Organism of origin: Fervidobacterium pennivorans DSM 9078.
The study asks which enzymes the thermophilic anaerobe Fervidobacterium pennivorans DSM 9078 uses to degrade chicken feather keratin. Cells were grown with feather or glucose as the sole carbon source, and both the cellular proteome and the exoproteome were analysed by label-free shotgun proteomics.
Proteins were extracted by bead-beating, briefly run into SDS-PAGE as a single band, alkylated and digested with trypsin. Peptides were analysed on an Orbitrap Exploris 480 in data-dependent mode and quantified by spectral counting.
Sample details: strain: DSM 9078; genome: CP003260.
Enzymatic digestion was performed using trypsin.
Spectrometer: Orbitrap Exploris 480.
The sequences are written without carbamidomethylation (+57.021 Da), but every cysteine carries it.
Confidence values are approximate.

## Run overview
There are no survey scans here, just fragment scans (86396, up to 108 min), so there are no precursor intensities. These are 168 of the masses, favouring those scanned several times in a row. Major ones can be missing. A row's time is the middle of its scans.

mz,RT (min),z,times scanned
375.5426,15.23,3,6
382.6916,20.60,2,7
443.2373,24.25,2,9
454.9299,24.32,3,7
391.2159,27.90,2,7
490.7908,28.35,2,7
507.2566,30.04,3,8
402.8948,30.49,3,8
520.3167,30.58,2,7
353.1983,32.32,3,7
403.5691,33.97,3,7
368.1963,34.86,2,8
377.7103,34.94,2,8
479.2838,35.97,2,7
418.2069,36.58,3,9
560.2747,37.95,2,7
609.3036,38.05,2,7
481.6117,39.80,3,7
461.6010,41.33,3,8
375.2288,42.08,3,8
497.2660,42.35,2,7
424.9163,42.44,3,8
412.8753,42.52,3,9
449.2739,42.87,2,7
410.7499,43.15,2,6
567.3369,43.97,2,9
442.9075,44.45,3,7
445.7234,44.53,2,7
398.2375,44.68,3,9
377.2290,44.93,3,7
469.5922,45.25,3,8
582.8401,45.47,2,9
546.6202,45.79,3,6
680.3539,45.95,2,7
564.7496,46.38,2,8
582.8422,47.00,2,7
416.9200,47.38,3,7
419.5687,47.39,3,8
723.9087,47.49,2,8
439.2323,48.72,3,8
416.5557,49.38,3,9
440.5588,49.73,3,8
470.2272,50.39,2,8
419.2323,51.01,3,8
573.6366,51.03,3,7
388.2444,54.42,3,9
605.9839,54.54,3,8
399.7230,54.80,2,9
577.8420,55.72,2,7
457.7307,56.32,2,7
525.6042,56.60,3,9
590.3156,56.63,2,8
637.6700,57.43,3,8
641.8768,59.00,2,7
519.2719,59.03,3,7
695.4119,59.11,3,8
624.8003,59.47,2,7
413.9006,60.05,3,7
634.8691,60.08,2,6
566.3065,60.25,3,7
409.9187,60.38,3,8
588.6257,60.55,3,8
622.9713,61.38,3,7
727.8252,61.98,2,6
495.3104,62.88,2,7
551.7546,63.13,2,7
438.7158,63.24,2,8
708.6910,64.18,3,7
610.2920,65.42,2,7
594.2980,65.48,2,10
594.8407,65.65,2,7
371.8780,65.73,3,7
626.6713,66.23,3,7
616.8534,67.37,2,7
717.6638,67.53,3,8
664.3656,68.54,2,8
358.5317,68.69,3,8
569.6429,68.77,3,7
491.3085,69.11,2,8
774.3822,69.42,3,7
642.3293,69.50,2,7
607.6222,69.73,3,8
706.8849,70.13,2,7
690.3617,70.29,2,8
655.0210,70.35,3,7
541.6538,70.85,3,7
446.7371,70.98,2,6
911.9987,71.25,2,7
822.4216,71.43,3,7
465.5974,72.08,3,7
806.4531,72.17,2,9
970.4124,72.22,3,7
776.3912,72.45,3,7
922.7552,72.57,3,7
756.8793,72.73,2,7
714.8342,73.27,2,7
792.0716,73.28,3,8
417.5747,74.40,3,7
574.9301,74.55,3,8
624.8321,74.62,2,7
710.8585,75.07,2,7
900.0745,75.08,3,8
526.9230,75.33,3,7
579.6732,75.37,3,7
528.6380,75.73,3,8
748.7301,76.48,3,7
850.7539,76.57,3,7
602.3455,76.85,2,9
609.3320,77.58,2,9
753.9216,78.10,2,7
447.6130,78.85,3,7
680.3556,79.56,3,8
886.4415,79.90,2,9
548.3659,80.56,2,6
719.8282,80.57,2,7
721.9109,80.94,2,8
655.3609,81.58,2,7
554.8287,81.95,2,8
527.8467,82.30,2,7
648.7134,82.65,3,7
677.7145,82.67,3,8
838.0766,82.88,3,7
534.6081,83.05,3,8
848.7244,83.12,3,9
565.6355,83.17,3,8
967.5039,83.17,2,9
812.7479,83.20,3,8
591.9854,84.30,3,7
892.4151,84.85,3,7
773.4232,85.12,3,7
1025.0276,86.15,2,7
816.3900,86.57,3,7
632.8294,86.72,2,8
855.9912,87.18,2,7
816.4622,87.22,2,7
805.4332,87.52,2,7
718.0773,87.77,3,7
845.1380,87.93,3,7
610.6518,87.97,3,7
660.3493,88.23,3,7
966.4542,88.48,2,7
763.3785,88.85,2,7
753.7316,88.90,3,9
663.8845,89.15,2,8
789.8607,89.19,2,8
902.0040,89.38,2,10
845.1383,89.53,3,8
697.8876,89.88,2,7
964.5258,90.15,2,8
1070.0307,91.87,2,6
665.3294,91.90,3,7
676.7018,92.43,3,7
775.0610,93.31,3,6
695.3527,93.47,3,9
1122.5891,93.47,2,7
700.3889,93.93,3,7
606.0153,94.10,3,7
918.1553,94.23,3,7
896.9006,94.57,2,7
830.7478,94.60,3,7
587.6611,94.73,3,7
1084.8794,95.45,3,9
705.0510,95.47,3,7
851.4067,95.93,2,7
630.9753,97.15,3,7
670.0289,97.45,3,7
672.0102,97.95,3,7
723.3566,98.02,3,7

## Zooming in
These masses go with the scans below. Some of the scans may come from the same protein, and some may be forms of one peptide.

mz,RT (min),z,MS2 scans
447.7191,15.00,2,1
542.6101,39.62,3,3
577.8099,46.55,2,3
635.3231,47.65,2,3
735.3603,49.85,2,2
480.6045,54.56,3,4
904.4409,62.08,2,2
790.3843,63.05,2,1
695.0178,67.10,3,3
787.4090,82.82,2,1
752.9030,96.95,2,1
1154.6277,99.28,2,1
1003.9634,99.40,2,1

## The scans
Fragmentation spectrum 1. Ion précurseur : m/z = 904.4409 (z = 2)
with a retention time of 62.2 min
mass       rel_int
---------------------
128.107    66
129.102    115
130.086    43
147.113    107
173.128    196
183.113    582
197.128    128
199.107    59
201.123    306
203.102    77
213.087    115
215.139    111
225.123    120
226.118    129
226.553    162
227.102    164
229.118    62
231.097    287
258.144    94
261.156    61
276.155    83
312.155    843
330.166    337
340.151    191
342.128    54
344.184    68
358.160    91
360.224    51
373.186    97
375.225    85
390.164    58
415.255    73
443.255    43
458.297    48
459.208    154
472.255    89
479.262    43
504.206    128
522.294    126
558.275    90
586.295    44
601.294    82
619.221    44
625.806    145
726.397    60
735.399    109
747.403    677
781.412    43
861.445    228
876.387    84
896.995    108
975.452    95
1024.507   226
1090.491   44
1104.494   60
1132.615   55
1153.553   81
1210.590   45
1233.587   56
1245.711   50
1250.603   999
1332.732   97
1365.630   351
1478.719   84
Fragment assignments:
m/z 1250.603: y10
m/z 312.155: b3-18
m/z 747.403: y6
m/z 183.113: b2-18
m/z 1365.630: y11
m/z 330.166: b3
m/z 201.123: b2
m/z 231.097: int(TE)
m/z 861.445: y7
m/z 1024.507: y8
m/z 173.128: a2
m/z 340.151: int(EID-18)
m/z 227.102: int(PE)
m/z 459.208: int(TEID)
m/z 625.806: y10(2+)
m/z 226.118: int(PQ)
m/z 504.206: int(PEYN)
m/z 522.294: y4
m/z 129.102: y1-18
m/z 213.087: int(DP)
m/z 147.113: y1
m/z 373.186: int(PQF)
m/z 258.144: y2-18
m/z 358.160: int(EID)
m/z 558.275: b5
m/z 472.255: int(PQFV)
m/z 375.225: y3
m/z 1478.719: y12
m/z 276.155: y2
m/z 601.294: int(PQFVE)
m/z 1153.553: y9
m/z 203.102: int(TE-28)
m/z 344.184: int(TEI)
m/z 229.118: int(ID)
m/z 199.107: int(PE-28)
m/z 390.164: int(PEY)
m/z 1233.587: y10-17
m/z 342.128: int(DPE)
m/z 130.086: y1-17
Proposed peptides:
- VTEIDPEYNPQFVEK, 99%
Source protein: Uncharacterized protein involved in the oxidation of intracellular sulfur (Ferpe_0828, H9UBQ1)

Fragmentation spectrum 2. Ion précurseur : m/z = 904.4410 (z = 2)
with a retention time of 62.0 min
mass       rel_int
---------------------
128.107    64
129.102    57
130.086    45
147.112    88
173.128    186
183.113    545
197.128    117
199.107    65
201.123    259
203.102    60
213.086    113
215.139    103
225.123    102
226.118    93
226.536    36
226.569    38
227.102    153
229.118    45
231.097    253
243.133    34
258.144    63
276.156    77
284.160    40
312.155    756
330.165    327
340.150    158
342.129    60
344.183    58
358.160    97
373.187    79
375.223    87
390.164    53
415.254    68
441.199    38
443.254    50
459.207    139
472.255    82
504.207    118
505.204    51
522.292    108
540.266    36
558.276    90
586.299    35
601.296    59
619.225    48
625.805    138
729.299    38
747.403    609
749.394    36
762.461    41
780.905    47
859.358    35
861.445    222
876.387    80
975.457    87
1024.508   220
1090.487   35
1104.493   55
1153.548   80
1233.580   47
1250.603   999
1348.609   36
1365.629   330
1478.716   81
Same precursor as scan 1 and at about the same time. Shared peaks include that scan's y6, y7, y8, y9, y10, y10(2+), y11 and y12.
Fragment assignments:
m/z 1250.603: y10
m/z 312.155: b3-18
m/z 747.403: y6
m/z 183.113: b2-18
m/z 1365.629: y11
m/z 330.165: b3
m/z 201.123: b2
m/z 231.097: int(TE)
m/z 861.445: y7
m/z 1024.508: y8
m/z 173.128: a2
m/z 340.150: int(EID-18)
m/z 227.102: int(PE)
m/z 459.207: int(TEID)
m/z 625.805: y10(2+)
m/z 504.207: int(PEYN)
m/z 213.086: int(DP)
m/z 522.292: y4
m/z 215.139: int(EI-28)
m/z 225.123: int(EI-18)
m/z 358.160: int(EID)
m/z 226.118: int(PQ)
m/z 558.276: b5
m/z 147.112: y1
m/z 375.223: y3
m/z 472.255: int(PQFV)
m/z 1478.716: y12
m/z 1153.548: y9
m/z 373.187: int(PQF)
m/z 276.156: y2
m/z 415.254: a4
m/z 199.107: int(PE-28)
m/z 258.144: y2-18
m/z 203.102: int(TE-28)
m/z 342.129: int(DPE)
m/z 601.296: int(PQFVE)
m/z 344.183: int(TEI)
m/z 129.102: y1-18
m/z 390.164: int(PEY)
m/z 443.254: b4
m/z 1233.580: y10-17
m/z 229.118: int(ID)
m/z 130.086: y1-17
m/z 1348.609: y11-17
m/z 540.266: b5-18
m/z 243.133: int(EI)
Proposed peptides:
- VTEIDPEYNPQFVEK, 99%
Source protein: Uncharacterized protein involved in the oxidation of intracellular sulfur (Ferpe_0828, H9UBQ1)

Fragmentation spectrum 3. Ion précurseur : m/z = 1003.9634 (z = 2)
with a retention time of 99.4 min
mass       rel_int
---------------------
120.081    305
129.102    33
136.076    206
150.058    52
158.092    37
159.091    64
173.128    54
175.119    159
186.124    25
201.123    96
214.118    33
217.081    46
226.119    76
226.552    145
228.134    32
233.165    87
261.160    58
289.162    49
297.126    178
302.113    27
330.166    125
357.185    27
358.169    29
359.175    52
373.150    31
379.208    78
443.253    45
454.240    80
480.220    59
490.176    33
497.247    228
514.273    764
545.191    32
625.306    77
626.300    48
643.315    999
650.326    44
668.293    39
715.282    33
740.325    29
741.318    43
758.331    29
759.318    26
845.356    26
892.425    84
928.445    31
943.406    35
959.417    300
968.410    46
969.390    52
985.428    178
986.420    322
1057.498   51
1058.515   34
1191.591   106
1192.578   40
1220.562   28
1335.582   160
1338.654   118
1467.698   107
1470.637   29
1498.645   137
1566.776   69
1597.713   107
Fragment assignments:
m/z 120.081: F immonium
m/z 136.076: Y immonium
m/z 297.126: y2
m/z 1335.582: b11
m/z 1498.645: b12
m/z 330.166: b3
m/z 1597.713: b13
m/z 150.058: y1
m/z 1057.498: b9
m/z 217.081: b2
m/z 741.318: b12-17(2+)
m/z 668.293: b11(2+)
m/z 928.445: b8
m/z 1220.562: b10
Proposed peptides:
- SELSNLFHEYDYVIFM, 99%
Source protein: Uncharacterized protein involved in the oxidation of intracellular sulfur (Ferpe_0828, H9UBQ1)

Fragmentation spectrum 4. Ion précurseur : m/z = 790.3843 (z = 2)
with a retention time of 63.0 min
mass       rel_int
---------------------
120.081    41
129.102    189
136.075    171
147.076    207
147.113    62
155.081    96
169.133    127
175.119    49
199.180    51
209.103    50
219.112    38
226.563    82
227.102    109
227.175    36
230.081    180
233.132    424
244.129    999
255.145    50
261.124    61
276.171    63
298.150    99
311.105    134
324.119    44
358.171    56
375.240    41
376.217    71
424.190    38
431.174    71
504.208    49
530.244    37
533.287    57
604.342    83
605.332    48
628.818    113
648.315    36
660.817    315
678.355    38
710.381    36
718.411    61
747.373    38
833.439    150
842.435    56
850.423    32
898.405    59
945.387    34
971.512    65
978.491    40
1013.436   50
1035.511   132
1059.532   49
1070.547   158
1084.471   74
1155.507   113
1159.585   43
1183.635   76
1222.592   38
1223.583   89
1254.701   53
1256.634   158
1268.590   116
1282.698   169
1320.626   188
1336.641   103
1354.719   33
Fragment assignments:
m/z 244.129: y2
m/z 147.076: y1
m/z 136.075: Y immonium
m/z 833.439: b7
m/z 227.102: y2-17
m/z 1336.641: b11
m/z 276.171: b2
m/z 718.411: b6
m/z 358.171: y3
m/z 504.208: y4-17
m/z 1059.532: b9
m/z 605.332: b5
m/z 375.240: b3
m/z 120.081: F immonium
m/z 1222.592: b10
Proposed peptides:
- FKVTEIDPEYNPQ, 99%
Source protein: Uncharacterized protein involved in the oxidation of intracellular sulfur (Ferpe_0828, H9UBQ1)

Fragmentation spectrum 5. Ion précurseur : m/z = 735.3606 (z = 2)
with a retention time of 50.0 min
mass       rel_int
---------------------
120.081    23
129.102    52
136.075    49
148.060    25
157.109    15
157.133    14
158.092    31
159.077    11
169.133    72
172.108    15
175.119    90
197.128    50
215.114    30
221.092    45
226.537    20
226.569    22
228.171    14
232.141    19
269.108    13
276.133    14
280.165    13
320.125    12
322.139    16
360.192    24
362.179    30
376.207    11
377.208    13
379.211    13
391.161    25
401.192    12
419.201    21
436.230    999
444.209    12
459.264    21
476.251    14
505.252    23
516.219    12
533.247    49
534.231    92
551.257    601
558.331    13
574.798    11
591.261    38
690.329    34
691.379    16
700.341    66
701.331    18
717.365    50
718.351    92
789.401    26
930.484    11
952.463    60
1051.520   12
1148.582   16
Fragment assignments:
m/z 952.463: y8
m/z 136.075: Y immonium
m/z 221.092: b2
m/z 591.261: y5
m/z 690.329: y6
m/z 789.401: y7
m/z 148.060: y1
m/z 322.139: b3
m/z 1148.582: y10
m/z 1051.520: y9
m/z 574.798: y10(2+)
Proposed peptides:
- YGTPVYVVKEDAE, 90%
Source protein: Uncharacterized protein involved in the oxidation of intracellular sulfur (Ferpe_0828, H9UBQ1)

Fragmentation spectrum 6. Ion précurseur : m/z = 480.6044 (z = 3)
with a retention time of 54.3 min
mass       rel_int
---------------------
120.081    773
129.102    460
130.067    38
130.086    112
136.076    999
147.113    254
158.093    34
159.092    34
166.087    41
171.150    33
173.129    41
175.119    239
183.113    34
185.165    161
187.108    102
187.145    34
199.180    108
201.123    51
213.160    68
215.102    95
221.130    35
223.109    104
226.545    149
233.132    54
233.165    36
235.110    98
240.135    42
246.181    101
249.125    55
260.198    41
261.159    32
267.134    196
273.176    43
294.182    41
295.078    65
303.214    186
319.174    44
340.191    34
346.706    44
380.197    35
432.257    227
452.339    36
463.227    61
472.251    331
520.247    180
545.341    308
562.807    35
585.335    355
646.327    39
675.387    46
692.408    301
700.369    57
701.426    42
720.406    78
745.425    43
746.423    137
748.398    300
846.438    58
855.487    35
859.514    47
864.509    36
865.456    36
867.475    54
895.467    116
Fragment assignments:
m/z 136.076: Y immonium
m/z 120.081: F immonium
m/z 585.335: b5
m/z 472.251: b4
m/z 545.341: y4
m/z 692.408: y5
m/z 748.398: b6
m/z 175.119: y1
m/z 432.257: y3
m/z 303.214: y2
m/z 895.467: b7
m/z 720.406: precursor(2+)
m/z 867.475: a7
m/z 675.387: y5-17
m/z 346.706: y5(2+)
m/z 273.176: y4(2+)
m/z 233.165: int(FI-28)
m/z 158.093: y1-17
m/z 261.159: int(FI)
Proposed peptides:
- SRLDLYFIEKR, 98%
Source protein: Carbohydrate ABC transporter membrane protein 2, CUT1 family (Ferpe_0808, H9UBN1)

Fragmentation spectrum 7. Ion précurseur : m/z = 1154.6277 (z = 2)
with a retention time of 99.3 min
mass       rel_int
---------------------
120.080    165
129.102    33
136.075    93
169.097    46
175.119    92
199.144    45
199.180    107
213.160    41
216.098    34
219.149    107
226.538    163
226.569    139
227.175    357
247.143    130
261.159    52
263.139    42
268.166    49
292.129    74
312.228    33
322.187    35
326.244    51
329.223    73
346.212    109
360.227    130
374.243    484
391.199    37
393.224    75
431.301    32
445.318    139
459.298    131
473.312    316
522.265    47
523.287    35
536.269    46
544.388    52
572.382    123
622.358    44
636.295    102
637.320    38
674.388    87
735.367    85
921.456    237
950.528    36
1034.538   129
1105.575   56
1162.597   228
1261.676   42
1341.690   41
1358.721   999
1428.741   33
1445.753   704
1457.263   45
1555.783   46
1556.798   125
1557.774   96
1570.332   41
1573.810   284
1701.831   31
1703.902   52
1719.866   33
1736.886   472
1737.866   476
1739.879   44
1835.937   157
Fragment assignments:
m/z 1358.721: y12
m/z 1445.753: y13
m/z 374.243: b3
m/z 1736.886: y15
m/z 227.175: b2
m/z 473.312: b4
m/z 1573.810: y14
m/z 921.456: y7
m/z 1162.597: y10
m/z 120.080: F immonium
m/z 1835.937: y16
m/z 445.318: a4
m/z 459.298: int(LFVV)
m/z 247.143: int(FV)
m/z 360.227: int(LFV)
m/z 1034.538: y8
m/z 1556.798: y14-17
m/z 572.382: b5
m/z 346.212: int(FVV)
m/z 219.149: int(FV-28)
m/z 199.180: a2
m/z 136.075: Y immonium
m/z 175.119: y1
m/z 393.224: y3
m/z 292.129: int(YQ)
m/z 1105.575: y9
m/z 261.159: int(LF)
m/z 544.388: a5
m/z 522.265: y4
m/z 199.144: int(VV)
m/z 1261.676: y11
m/z 263.139: int(VY)
m/z 1341.690: y12-17
m/z 391.199: int(VYQ)
m/z 950.528: b8
m/z 322.187: y2
m/z 216.098: int(QS)
Proposed peptides:
- LLFVVYQSPVGAIWVNEAFR, 99%
Source protein: Uncharacterized protein involved in the oxidation of intracellular sulfur (Ferpe_0828, H9UBQ1)

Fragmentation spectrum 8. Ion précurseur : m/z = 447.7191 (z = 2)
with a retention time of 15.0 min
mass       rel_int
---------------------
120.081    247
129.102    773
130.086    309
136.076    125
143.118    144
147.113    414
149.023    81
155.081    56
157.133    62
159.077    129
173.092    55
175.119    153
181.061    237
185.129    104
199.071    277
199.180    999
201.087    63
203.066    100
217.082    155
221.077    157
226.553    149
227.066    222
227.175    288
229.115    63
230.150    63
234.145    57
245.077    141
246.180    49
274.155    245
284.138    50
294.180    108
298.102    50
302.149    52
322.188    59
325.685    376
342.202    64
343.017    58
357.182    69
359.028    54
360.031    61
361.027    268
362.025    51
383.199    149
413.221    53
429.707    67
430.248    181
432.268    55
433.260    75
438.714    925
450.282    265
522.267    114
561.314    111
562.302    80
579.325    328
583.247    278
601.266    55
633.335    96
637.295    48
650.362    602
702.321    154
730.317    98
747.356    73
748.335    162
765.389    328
Fragment assignments:
m/z 438.714: precursor-18(2+)
m/z 129.102: y1-18
m/z 650.362: y5
m/z 147.113: y1
m/z 325.685: y5(2+)
m/z 579.325: y4
m/z 765.389: y6
m/z 130.086: y1-17
m/z 583.247: b5-18
m/z 450.282: y3
m/z 120.081: F immonium
m/z 227.066: b2-18
m/z 217.082: a2
m/z 383.199: y6(2+)
m/z 245.077: b2
m/z 561.314: y4-18
m/z 294.180: y2
m/z 730.317: b6-18
m/z 633.335: y5-17
m/z 562.302: y4-17
m/z 433.260: y3-17
m/z 201.087: int(AE)
m/z 173.092: int(AE-28)
m/z 298.102: b3-18
Proposed peptides:
- EDAERFK, 99%
Source protein: Uncharacterized protein involved in the oxidation of intracellular sulfur (Ferpe_0828, H9UBQ1)

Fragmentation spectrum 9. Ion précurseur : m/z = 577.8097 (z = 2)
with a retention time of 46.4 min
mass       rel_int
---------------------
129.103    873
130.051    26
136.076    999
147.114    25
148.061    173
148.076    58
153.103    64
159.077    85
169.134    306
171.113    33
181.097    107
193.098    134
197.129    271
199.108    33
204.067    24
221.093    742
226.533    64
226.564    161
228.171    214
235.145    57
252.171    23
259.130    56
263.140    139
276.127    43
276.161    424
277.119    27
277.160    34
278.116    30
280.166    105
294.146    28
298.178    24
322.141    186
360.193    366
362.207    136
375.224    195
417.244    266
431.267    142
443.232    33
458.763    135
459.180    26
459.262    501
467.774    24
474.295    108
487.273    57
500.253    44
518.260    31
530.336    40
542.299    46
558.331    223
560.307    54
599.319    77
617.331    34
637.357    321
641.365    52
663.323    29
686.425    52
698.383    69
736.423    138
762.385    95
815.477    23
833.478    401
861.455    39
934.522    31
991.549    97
Compared with scan 5, the neutral mass is about 315.10 Da lighter. Recurring here: that scan's b2, b3 and y1. Shifted by that mass: scan 5's y6 to 375.224 (y3 here), y7 to 474.295 (y4 here), y8 to 637.357 (y5 here), y9 to 736.423 (y6 here), y10 to 833.478 (y7 here).
Fragment assignments:
m/z 136.076: Y immonium
m/z 221.093: b2
m/z 459.262: int(PVYV)
m/z 833.478: y7
m/z 360.193: int(PVY)
m/z 637.357: y5
m/z 169.134: int(PV-28)
m/z 197.129: int(PV)
m/z 417.244: y7(2+)
m/z 558.331: int(PVYVV)
m/z 228.171: int(VK)
m/z 375.224: y3
m/z 322.141: b3
m/z 148.061: y1
m/z 263.140: int(VY)
m/z 736.423: y6
m/z 362.207: int(VYV)
m/z 458.763: y8-18(2+)
m/z 193.098: a2
m/z 474.295: y4
m/z 181.097: int(TP-18)
m/z 280.166: int(TPV-18)
m/z 991.549: y9
m/z 762.385: b7-18
m/z 159.077: int(GT)
m/z 235.145: int(VY-28)
m/z 487.273: y9-18(2+)
m/z 259.130: y2-17
m/z 686.425: int(PVYVVK)
m/z 500.253: b5-18
m/z 861.455: b8-18
m/z 171.113: int(TP-28)
m/z 199.108: int(TP)
m/z 934.522: y8
m/z 518.260: b5
m/z 663.323: b6-18
m/z 294.146: a3
m/z 130.051: y1-18
m/z 467.774: y8(2+)
m/z 298.178: int(TPV)
m/z 815.477: y7-18
Proposed peptides:
- YGTPVYVVKE, 99%
Source protein: Uncharacterized protein involved in the oxidation of intracellular sulfur (Ferpe_0828, H9UBQ1)

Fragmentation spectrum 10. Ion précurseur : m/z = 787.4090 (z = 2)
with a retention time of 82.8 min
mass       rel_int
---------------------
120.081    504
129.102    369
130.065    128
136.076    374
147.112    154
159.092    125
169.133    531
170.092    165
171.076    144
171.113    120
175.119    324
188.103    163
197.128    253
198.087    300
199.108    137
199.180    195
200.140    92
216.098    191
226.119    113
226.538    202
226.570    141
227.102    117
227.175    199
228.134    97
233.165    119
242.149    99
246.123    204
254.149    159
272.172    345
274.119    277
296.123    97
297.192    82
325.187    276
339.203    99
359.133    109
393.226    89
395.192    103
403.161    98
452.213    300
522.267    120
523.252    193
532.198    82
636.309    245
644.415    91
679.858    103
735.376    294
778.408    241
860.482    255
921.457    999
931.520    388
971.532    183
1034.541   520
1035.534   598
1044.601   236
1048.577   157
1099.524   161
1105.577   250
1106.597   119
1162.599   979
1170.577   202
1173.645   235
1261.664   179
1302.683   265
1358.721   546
Compared with scan 7, this peptide measures about 734.44 Da lighter. Shared peaks include that scan's y3, y4, y7, y8, y9, y10, y11 and y12. Shifted by that mass: scan 7's b8 to 216.098 (b2 here).
Fragment assignments:
m/z 921.457: y7
m/z 1162.599: y10
m/z 1358.721: y12
m/z 169.133: int(PV-28)
m/z 1034.541: y8
m/z 120.081: F immonium
m/z 175.119: y1
m/z 198.087: b2-18
m/z 452.213: b5-17
m/z 735.376: y6
m/z 325.187: int(PVGA)
m/z 197.128: int(PV)
m/z 1105.577: y9
m/z 636.309: y5
m/z 778.408: precursor-18(2+)
m/z 523.252: b6-17
m/z 216.098: b2
m/z 1261.664: y11
m/z 188.103: a2
m/z 254.149: int(PVG)
m/z 159.092: W immonium
m/z 522.267: y4
m/z 679.858: y12(2+)
m/z 395.192: b4-17
m/z 242.149: int(GAI)
m/z 296.123: b3-17
m/z 228.134: int(VGA)
m/z 393.226: y3
Proposed peptides:
- QSPVGAIWVNEAFR, 99%
Source protein: Uncharacterized protein involved in the oxidation of intracellular sulfur (Ferpe_0828, H9UBQ1)

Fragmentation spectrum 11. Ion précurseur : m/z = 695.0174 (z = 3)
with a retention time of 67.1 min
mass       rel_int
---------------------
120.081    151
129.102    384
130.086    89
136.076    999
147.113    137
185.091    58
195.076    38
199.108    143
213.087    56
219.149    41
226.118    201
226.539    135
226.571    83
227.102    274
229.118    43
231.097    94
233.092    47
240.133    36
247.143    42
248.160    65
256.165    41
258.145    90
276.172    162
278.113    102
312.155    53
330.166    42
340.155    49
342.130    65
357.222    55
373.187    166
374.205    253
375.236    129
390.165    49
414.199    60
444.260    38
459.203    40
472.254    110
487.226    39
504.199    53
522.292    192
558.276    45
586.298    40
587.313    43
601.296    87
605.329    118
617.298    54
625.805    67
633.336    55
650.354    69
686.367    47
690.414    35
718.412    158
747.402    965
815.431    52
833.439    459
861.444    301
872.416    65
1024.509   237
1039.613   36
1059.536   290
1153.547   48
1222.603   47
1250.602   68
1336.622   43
Compared with scan 2, this peptide measures about 275.16 Da heavier. Recurring here: that scan's y1, y4, y6, y7, y8, y9, y10 and y10(2+). Moved by the same mass: scan 2's b3 to 605.329 (b5 here), b4 to 718.412 (b6 here), b5 to 833.439 (b7 here).
Fragment assignments:
m/z 136.076: Y immonium
m/z 747.402: y6
m/z 833.439: b7
m/z 129.102: y1-18
m/z 861.444: y7
m/z 1059.536: b9
m/z 227.102: int(PE)
m/z 374.205: y6(2+)
m/z 1024.509: y8
m/z 226.118: int(PQ)
m/z 522.292: y4
m/z 373.187: int(PQF)
m/z 276.172: b2
m/z 718.412: b6
m/z 120.081: F immonium
m/z 199.108: int(PE-28)
m/z 147.113: y1
m/z 375.236: b3
m/z 605.329: b5
m/z 472.254: int(PQFV)
m/z 278.113: int(YN)
m/z 231.097: int(TE)
m/z 258.145: y2-18
m/z 130.086: y1-17
m/z 601.296: int(PQFVE)
m/z 650.354: y5
m/z 1250.602: y10
m/z 625.805: y10(2+)
m/z 342.130: int(DPE)
m/z 185.091: int(DP-28)
m/z 213.087: int(DP)
m/z 617.298: y10-17(2+)
m/z 312.155: int(VTE-18)
m/z 815.431: b7-18
m/z 390.165: int(PEY)
m/z 1153.547: y9
m/z 1222.603: b10
m/z 229.118: int(ID)
m/z 587.313: b5-18
m/z 330.166: int(VTE)
m/z 247.143: int(FV)
m/z 219.149: int(FV-28)
m/z 487.226: int(NPQF)
m/z 690.414: a6
Proposed peptides:
- FKVTEIDPEYNPQFVEK, 99%
Source protein: Uncharacterized protein involved in the oxidation of intracellular sulfur (Ferpe_0828, H9UBQ1)

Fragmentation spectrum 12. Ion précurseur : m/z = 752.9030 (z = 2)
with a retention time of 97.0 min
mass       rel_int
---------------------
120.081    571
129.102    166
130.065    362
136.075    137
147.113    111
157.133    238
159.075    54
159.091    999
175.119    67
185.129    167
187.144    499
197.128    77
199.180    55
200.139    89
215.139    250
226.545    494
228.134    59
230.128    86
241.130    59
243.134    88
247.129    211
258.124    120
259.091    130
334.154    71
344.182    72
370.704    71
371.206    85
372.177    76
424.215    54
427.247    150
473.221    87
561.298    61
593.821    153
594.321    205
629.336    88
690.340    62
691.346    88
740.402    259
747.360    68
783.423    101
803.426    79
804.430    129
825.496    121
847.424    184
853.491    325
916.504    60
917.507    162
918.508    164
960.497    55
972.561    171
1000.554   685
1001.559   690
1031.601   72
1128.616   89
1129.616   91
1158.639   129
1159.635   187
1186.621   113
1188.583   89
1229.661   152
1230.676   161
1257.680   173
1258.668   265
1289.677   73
Fragment assignments: -
Proposed peptides: no reliable match
Seems to contain ions of: TLEEIILEAANSAK [z=2] - y1 147.113, b2 215.139, b3 344.182, b4 473.221, y6 561.298, y7 690.340, y8 803.426, y9 916.504, y11 1158.639

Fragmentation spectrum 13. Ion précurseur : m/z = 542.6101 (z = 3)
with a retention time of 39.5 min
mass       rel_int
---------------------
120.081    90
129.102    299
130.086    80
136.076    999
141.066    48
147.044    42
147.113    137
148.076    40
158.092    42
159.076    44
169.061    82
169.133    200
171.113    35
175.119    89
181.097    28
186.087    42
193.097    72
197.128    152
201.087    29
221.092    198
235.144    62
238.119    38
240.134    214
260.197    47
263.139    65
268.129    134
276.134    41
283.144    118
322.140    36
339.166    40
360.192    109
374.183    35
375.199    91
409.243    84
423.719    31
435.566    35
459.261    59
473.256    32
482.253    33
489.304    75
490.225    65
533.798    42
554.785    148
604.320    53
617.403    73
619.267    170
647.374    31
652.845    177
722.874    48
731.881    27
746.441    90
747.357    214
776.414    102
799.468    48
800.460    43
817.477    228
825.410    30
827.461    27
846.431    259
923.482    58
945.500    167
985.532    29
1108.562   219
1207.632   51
Against scan 5, the neutral mass is about 156.10 Da heavier. Shared peaks include scan 5's b2 and b3. Moved by the same mass: scan 5's y5 to 747.357 (y6 here), y6 to 846.431 (y7 here), y7 to 945.500 (y8 here), y8 to 1108.562 (y9 here), y9 to 1207.632 (y10 here).
Fragment assignments:
m/z 136.076: Y immonium
m/z 846.431: y7
m/z 1108.562: y9
m/z 747.357: y6
m/z 169.133: int(PV-28)
m/z 221.092: b2
m/z 652.845: y11(2+)
m/z 619.267: y5
m/z 945.500: y8
m/z 197.128: int(PV)
m/z 554.785: y9(2+)
m/z 360.192: int(PVY)
m/z 375.199: y3
m/z 175.119: y1
m/z 193.097: a2
m/z 490.225: y4
m/z 263.139: int(VY)
m/z 235.144: int(VY-28)
m/z 459.261: int(PVYV)
m/z 604.320: y10(2+)
m/z 1207.632: y10
m/z 141.066: int(GT-18)
m/z 722.874: y13-18(2+)
m/z 159.076: int(GT)
m/z 158.092: y1-17
m/z 322.140: b3
m/z 374.183: y6(2+)
m/z 435.566: y11(3+)
m/z 473.256: y8(2+)
m/z 423.719: y7(2+)
m/z 201.087: int(AE)
m/z 731.881: y13(2+)
Proposed peptides:
- YGTPVYVVKEDAER, 99%
Source protein: Uncharacterized protein involved in the oxidation of intracellular sulfur (Ferpe_0828, H9UBQ1)

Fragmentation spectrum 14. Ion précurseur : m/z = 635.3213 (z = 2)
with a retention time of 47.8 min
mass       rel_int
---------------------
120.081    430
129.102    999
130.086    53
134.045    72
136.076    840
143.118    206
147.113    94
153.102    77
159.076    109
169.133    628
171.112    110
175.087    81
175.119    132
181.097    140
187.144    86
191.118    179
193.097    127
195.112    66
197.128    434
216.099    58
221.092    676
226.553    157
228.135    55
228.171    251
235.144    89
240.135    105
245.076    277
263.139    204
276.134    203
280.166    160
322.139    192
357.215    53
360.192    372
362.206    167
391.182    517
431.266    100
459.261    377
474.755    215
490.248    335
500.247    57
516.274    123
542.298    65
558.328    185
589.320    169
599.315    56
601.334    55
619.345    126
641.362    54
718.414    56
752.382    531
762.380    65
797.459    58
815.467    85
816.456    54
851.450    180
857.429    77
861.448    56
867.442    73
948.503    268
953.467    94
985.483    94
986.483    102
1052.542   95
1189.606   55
Compared with scan 9, this peptide measures about 115.02 Da heavier. The peaks in common include that scan's b2 and b3. Moved by the same mass: that scan's y3 to 490.248 (y4 here), y4 to 589.320 (y5 here), y5 to 752.382 (y6 here), y6 to 851.450 (y7 here), y7 to 948.503 (y8 here).
Fragment assignments:
m/z 136.076: Y immonium
m/z 221.092: b2
m/z 752.382: y6
m/z 391.182: y3
m/z 459.261: int(PVYV)
m/z 360.192: int(PVY)
m/z 490.248: y4
m/z 245.076: y2-18
m/z 948.503: y8
m/z 474.755: y8(2+)
m/z 322.139: b3
m/z 558.328: int(PVYVV)
m/z 851.450: y7
m/z 589.320: y5
m/z 362.206: int(VYV)
m/z 193.097: a2
m/z 516.274: y9-18(2+)
m/z 134.045: y1
m/z 762.380: b7-18
m/z 500.247: b5-18
m/z 861.448: b8-18
m/z 357.215: int(VKE)
Proposed peptides:
- YGTPVYVVKED, 99%
Source protein: Uncharacterized protein involved in the oxidation of intracellular sulfur (Ferpe_0828, H9UBQ1)

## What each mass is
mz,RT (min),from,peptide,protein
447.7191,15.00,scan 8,EDAERFK,Uncharacterized protein involved in the oxidation of intracellular sulfur (H9UBQ1)
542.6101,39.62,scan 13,YGTPVYVVKEDAER,Uncharacterized protein involved in the oxidation of intracellular sulfur (H9UBQ1)
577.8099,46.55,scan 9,YGTPVYVVKE,Uncharacterized protein involved in the oxidation of intracellular sulfur (H9UBQ1)
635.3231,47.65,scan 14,YGTPVYVVKED,Uncharacterized protein involved in the oxidation of intracellular sulfur (H9UBQ1)
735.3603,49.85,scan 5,YGTPVYVVKEDAE,Uncharacterized protein involved in the oxidation of intracellular sulfur (H9UBQ1)
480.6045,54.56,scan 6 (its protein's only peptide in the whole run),SRLDLYFIEKR,"Carbohydrate ABC transporter membrane protein 2, CUT1 family (H9UBN1) (rests on one peptide)"
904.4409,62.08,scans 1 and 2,VTEIDPEYNPQFVEK,Uncharacterized protein involved in the oxidation of intracellular sulfur (H9UBQ1)
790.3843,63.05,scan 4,FKVTEIDPEYNPQ,Uncharacterized protein involved in the oxidation of intracellular sulfur (H9UBQ1)
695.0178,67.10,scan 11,FKVTEIDPEYNPQFVEK,Uncharacterized protein involved in the oxidation of intracellular sulfur (H9UBQ1)
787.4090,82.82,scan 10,QSPVGAIWVNEAFR,Uncharacterized protein involved in the oxidation of intracellular sulfur (H9UBQ1)
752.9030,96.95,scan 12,unassigned,-
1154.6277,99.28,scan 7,LLFVVYQSPVGAIWVNEAFR,Uncharacterized protein involved in the oxidation of intracellular sulfur (H9UBQ1)
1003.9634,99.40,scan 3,SELSNLFHEYDYVIFM,Uncharacterized protein involved in the oxidation of intracellular sulfur (H9UBQ1)

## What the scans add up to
- Scans 1, 2, 3, 4, 5, 7, 8, 9, 10, 11, 13 and 14: 11 peptides of Uncharacterized protein involved in the oxidation of intracellular sulfur (Ferpe_0828, H9UBQ1). These scans cover residues 8-27 and 75-121 of its 121 residues.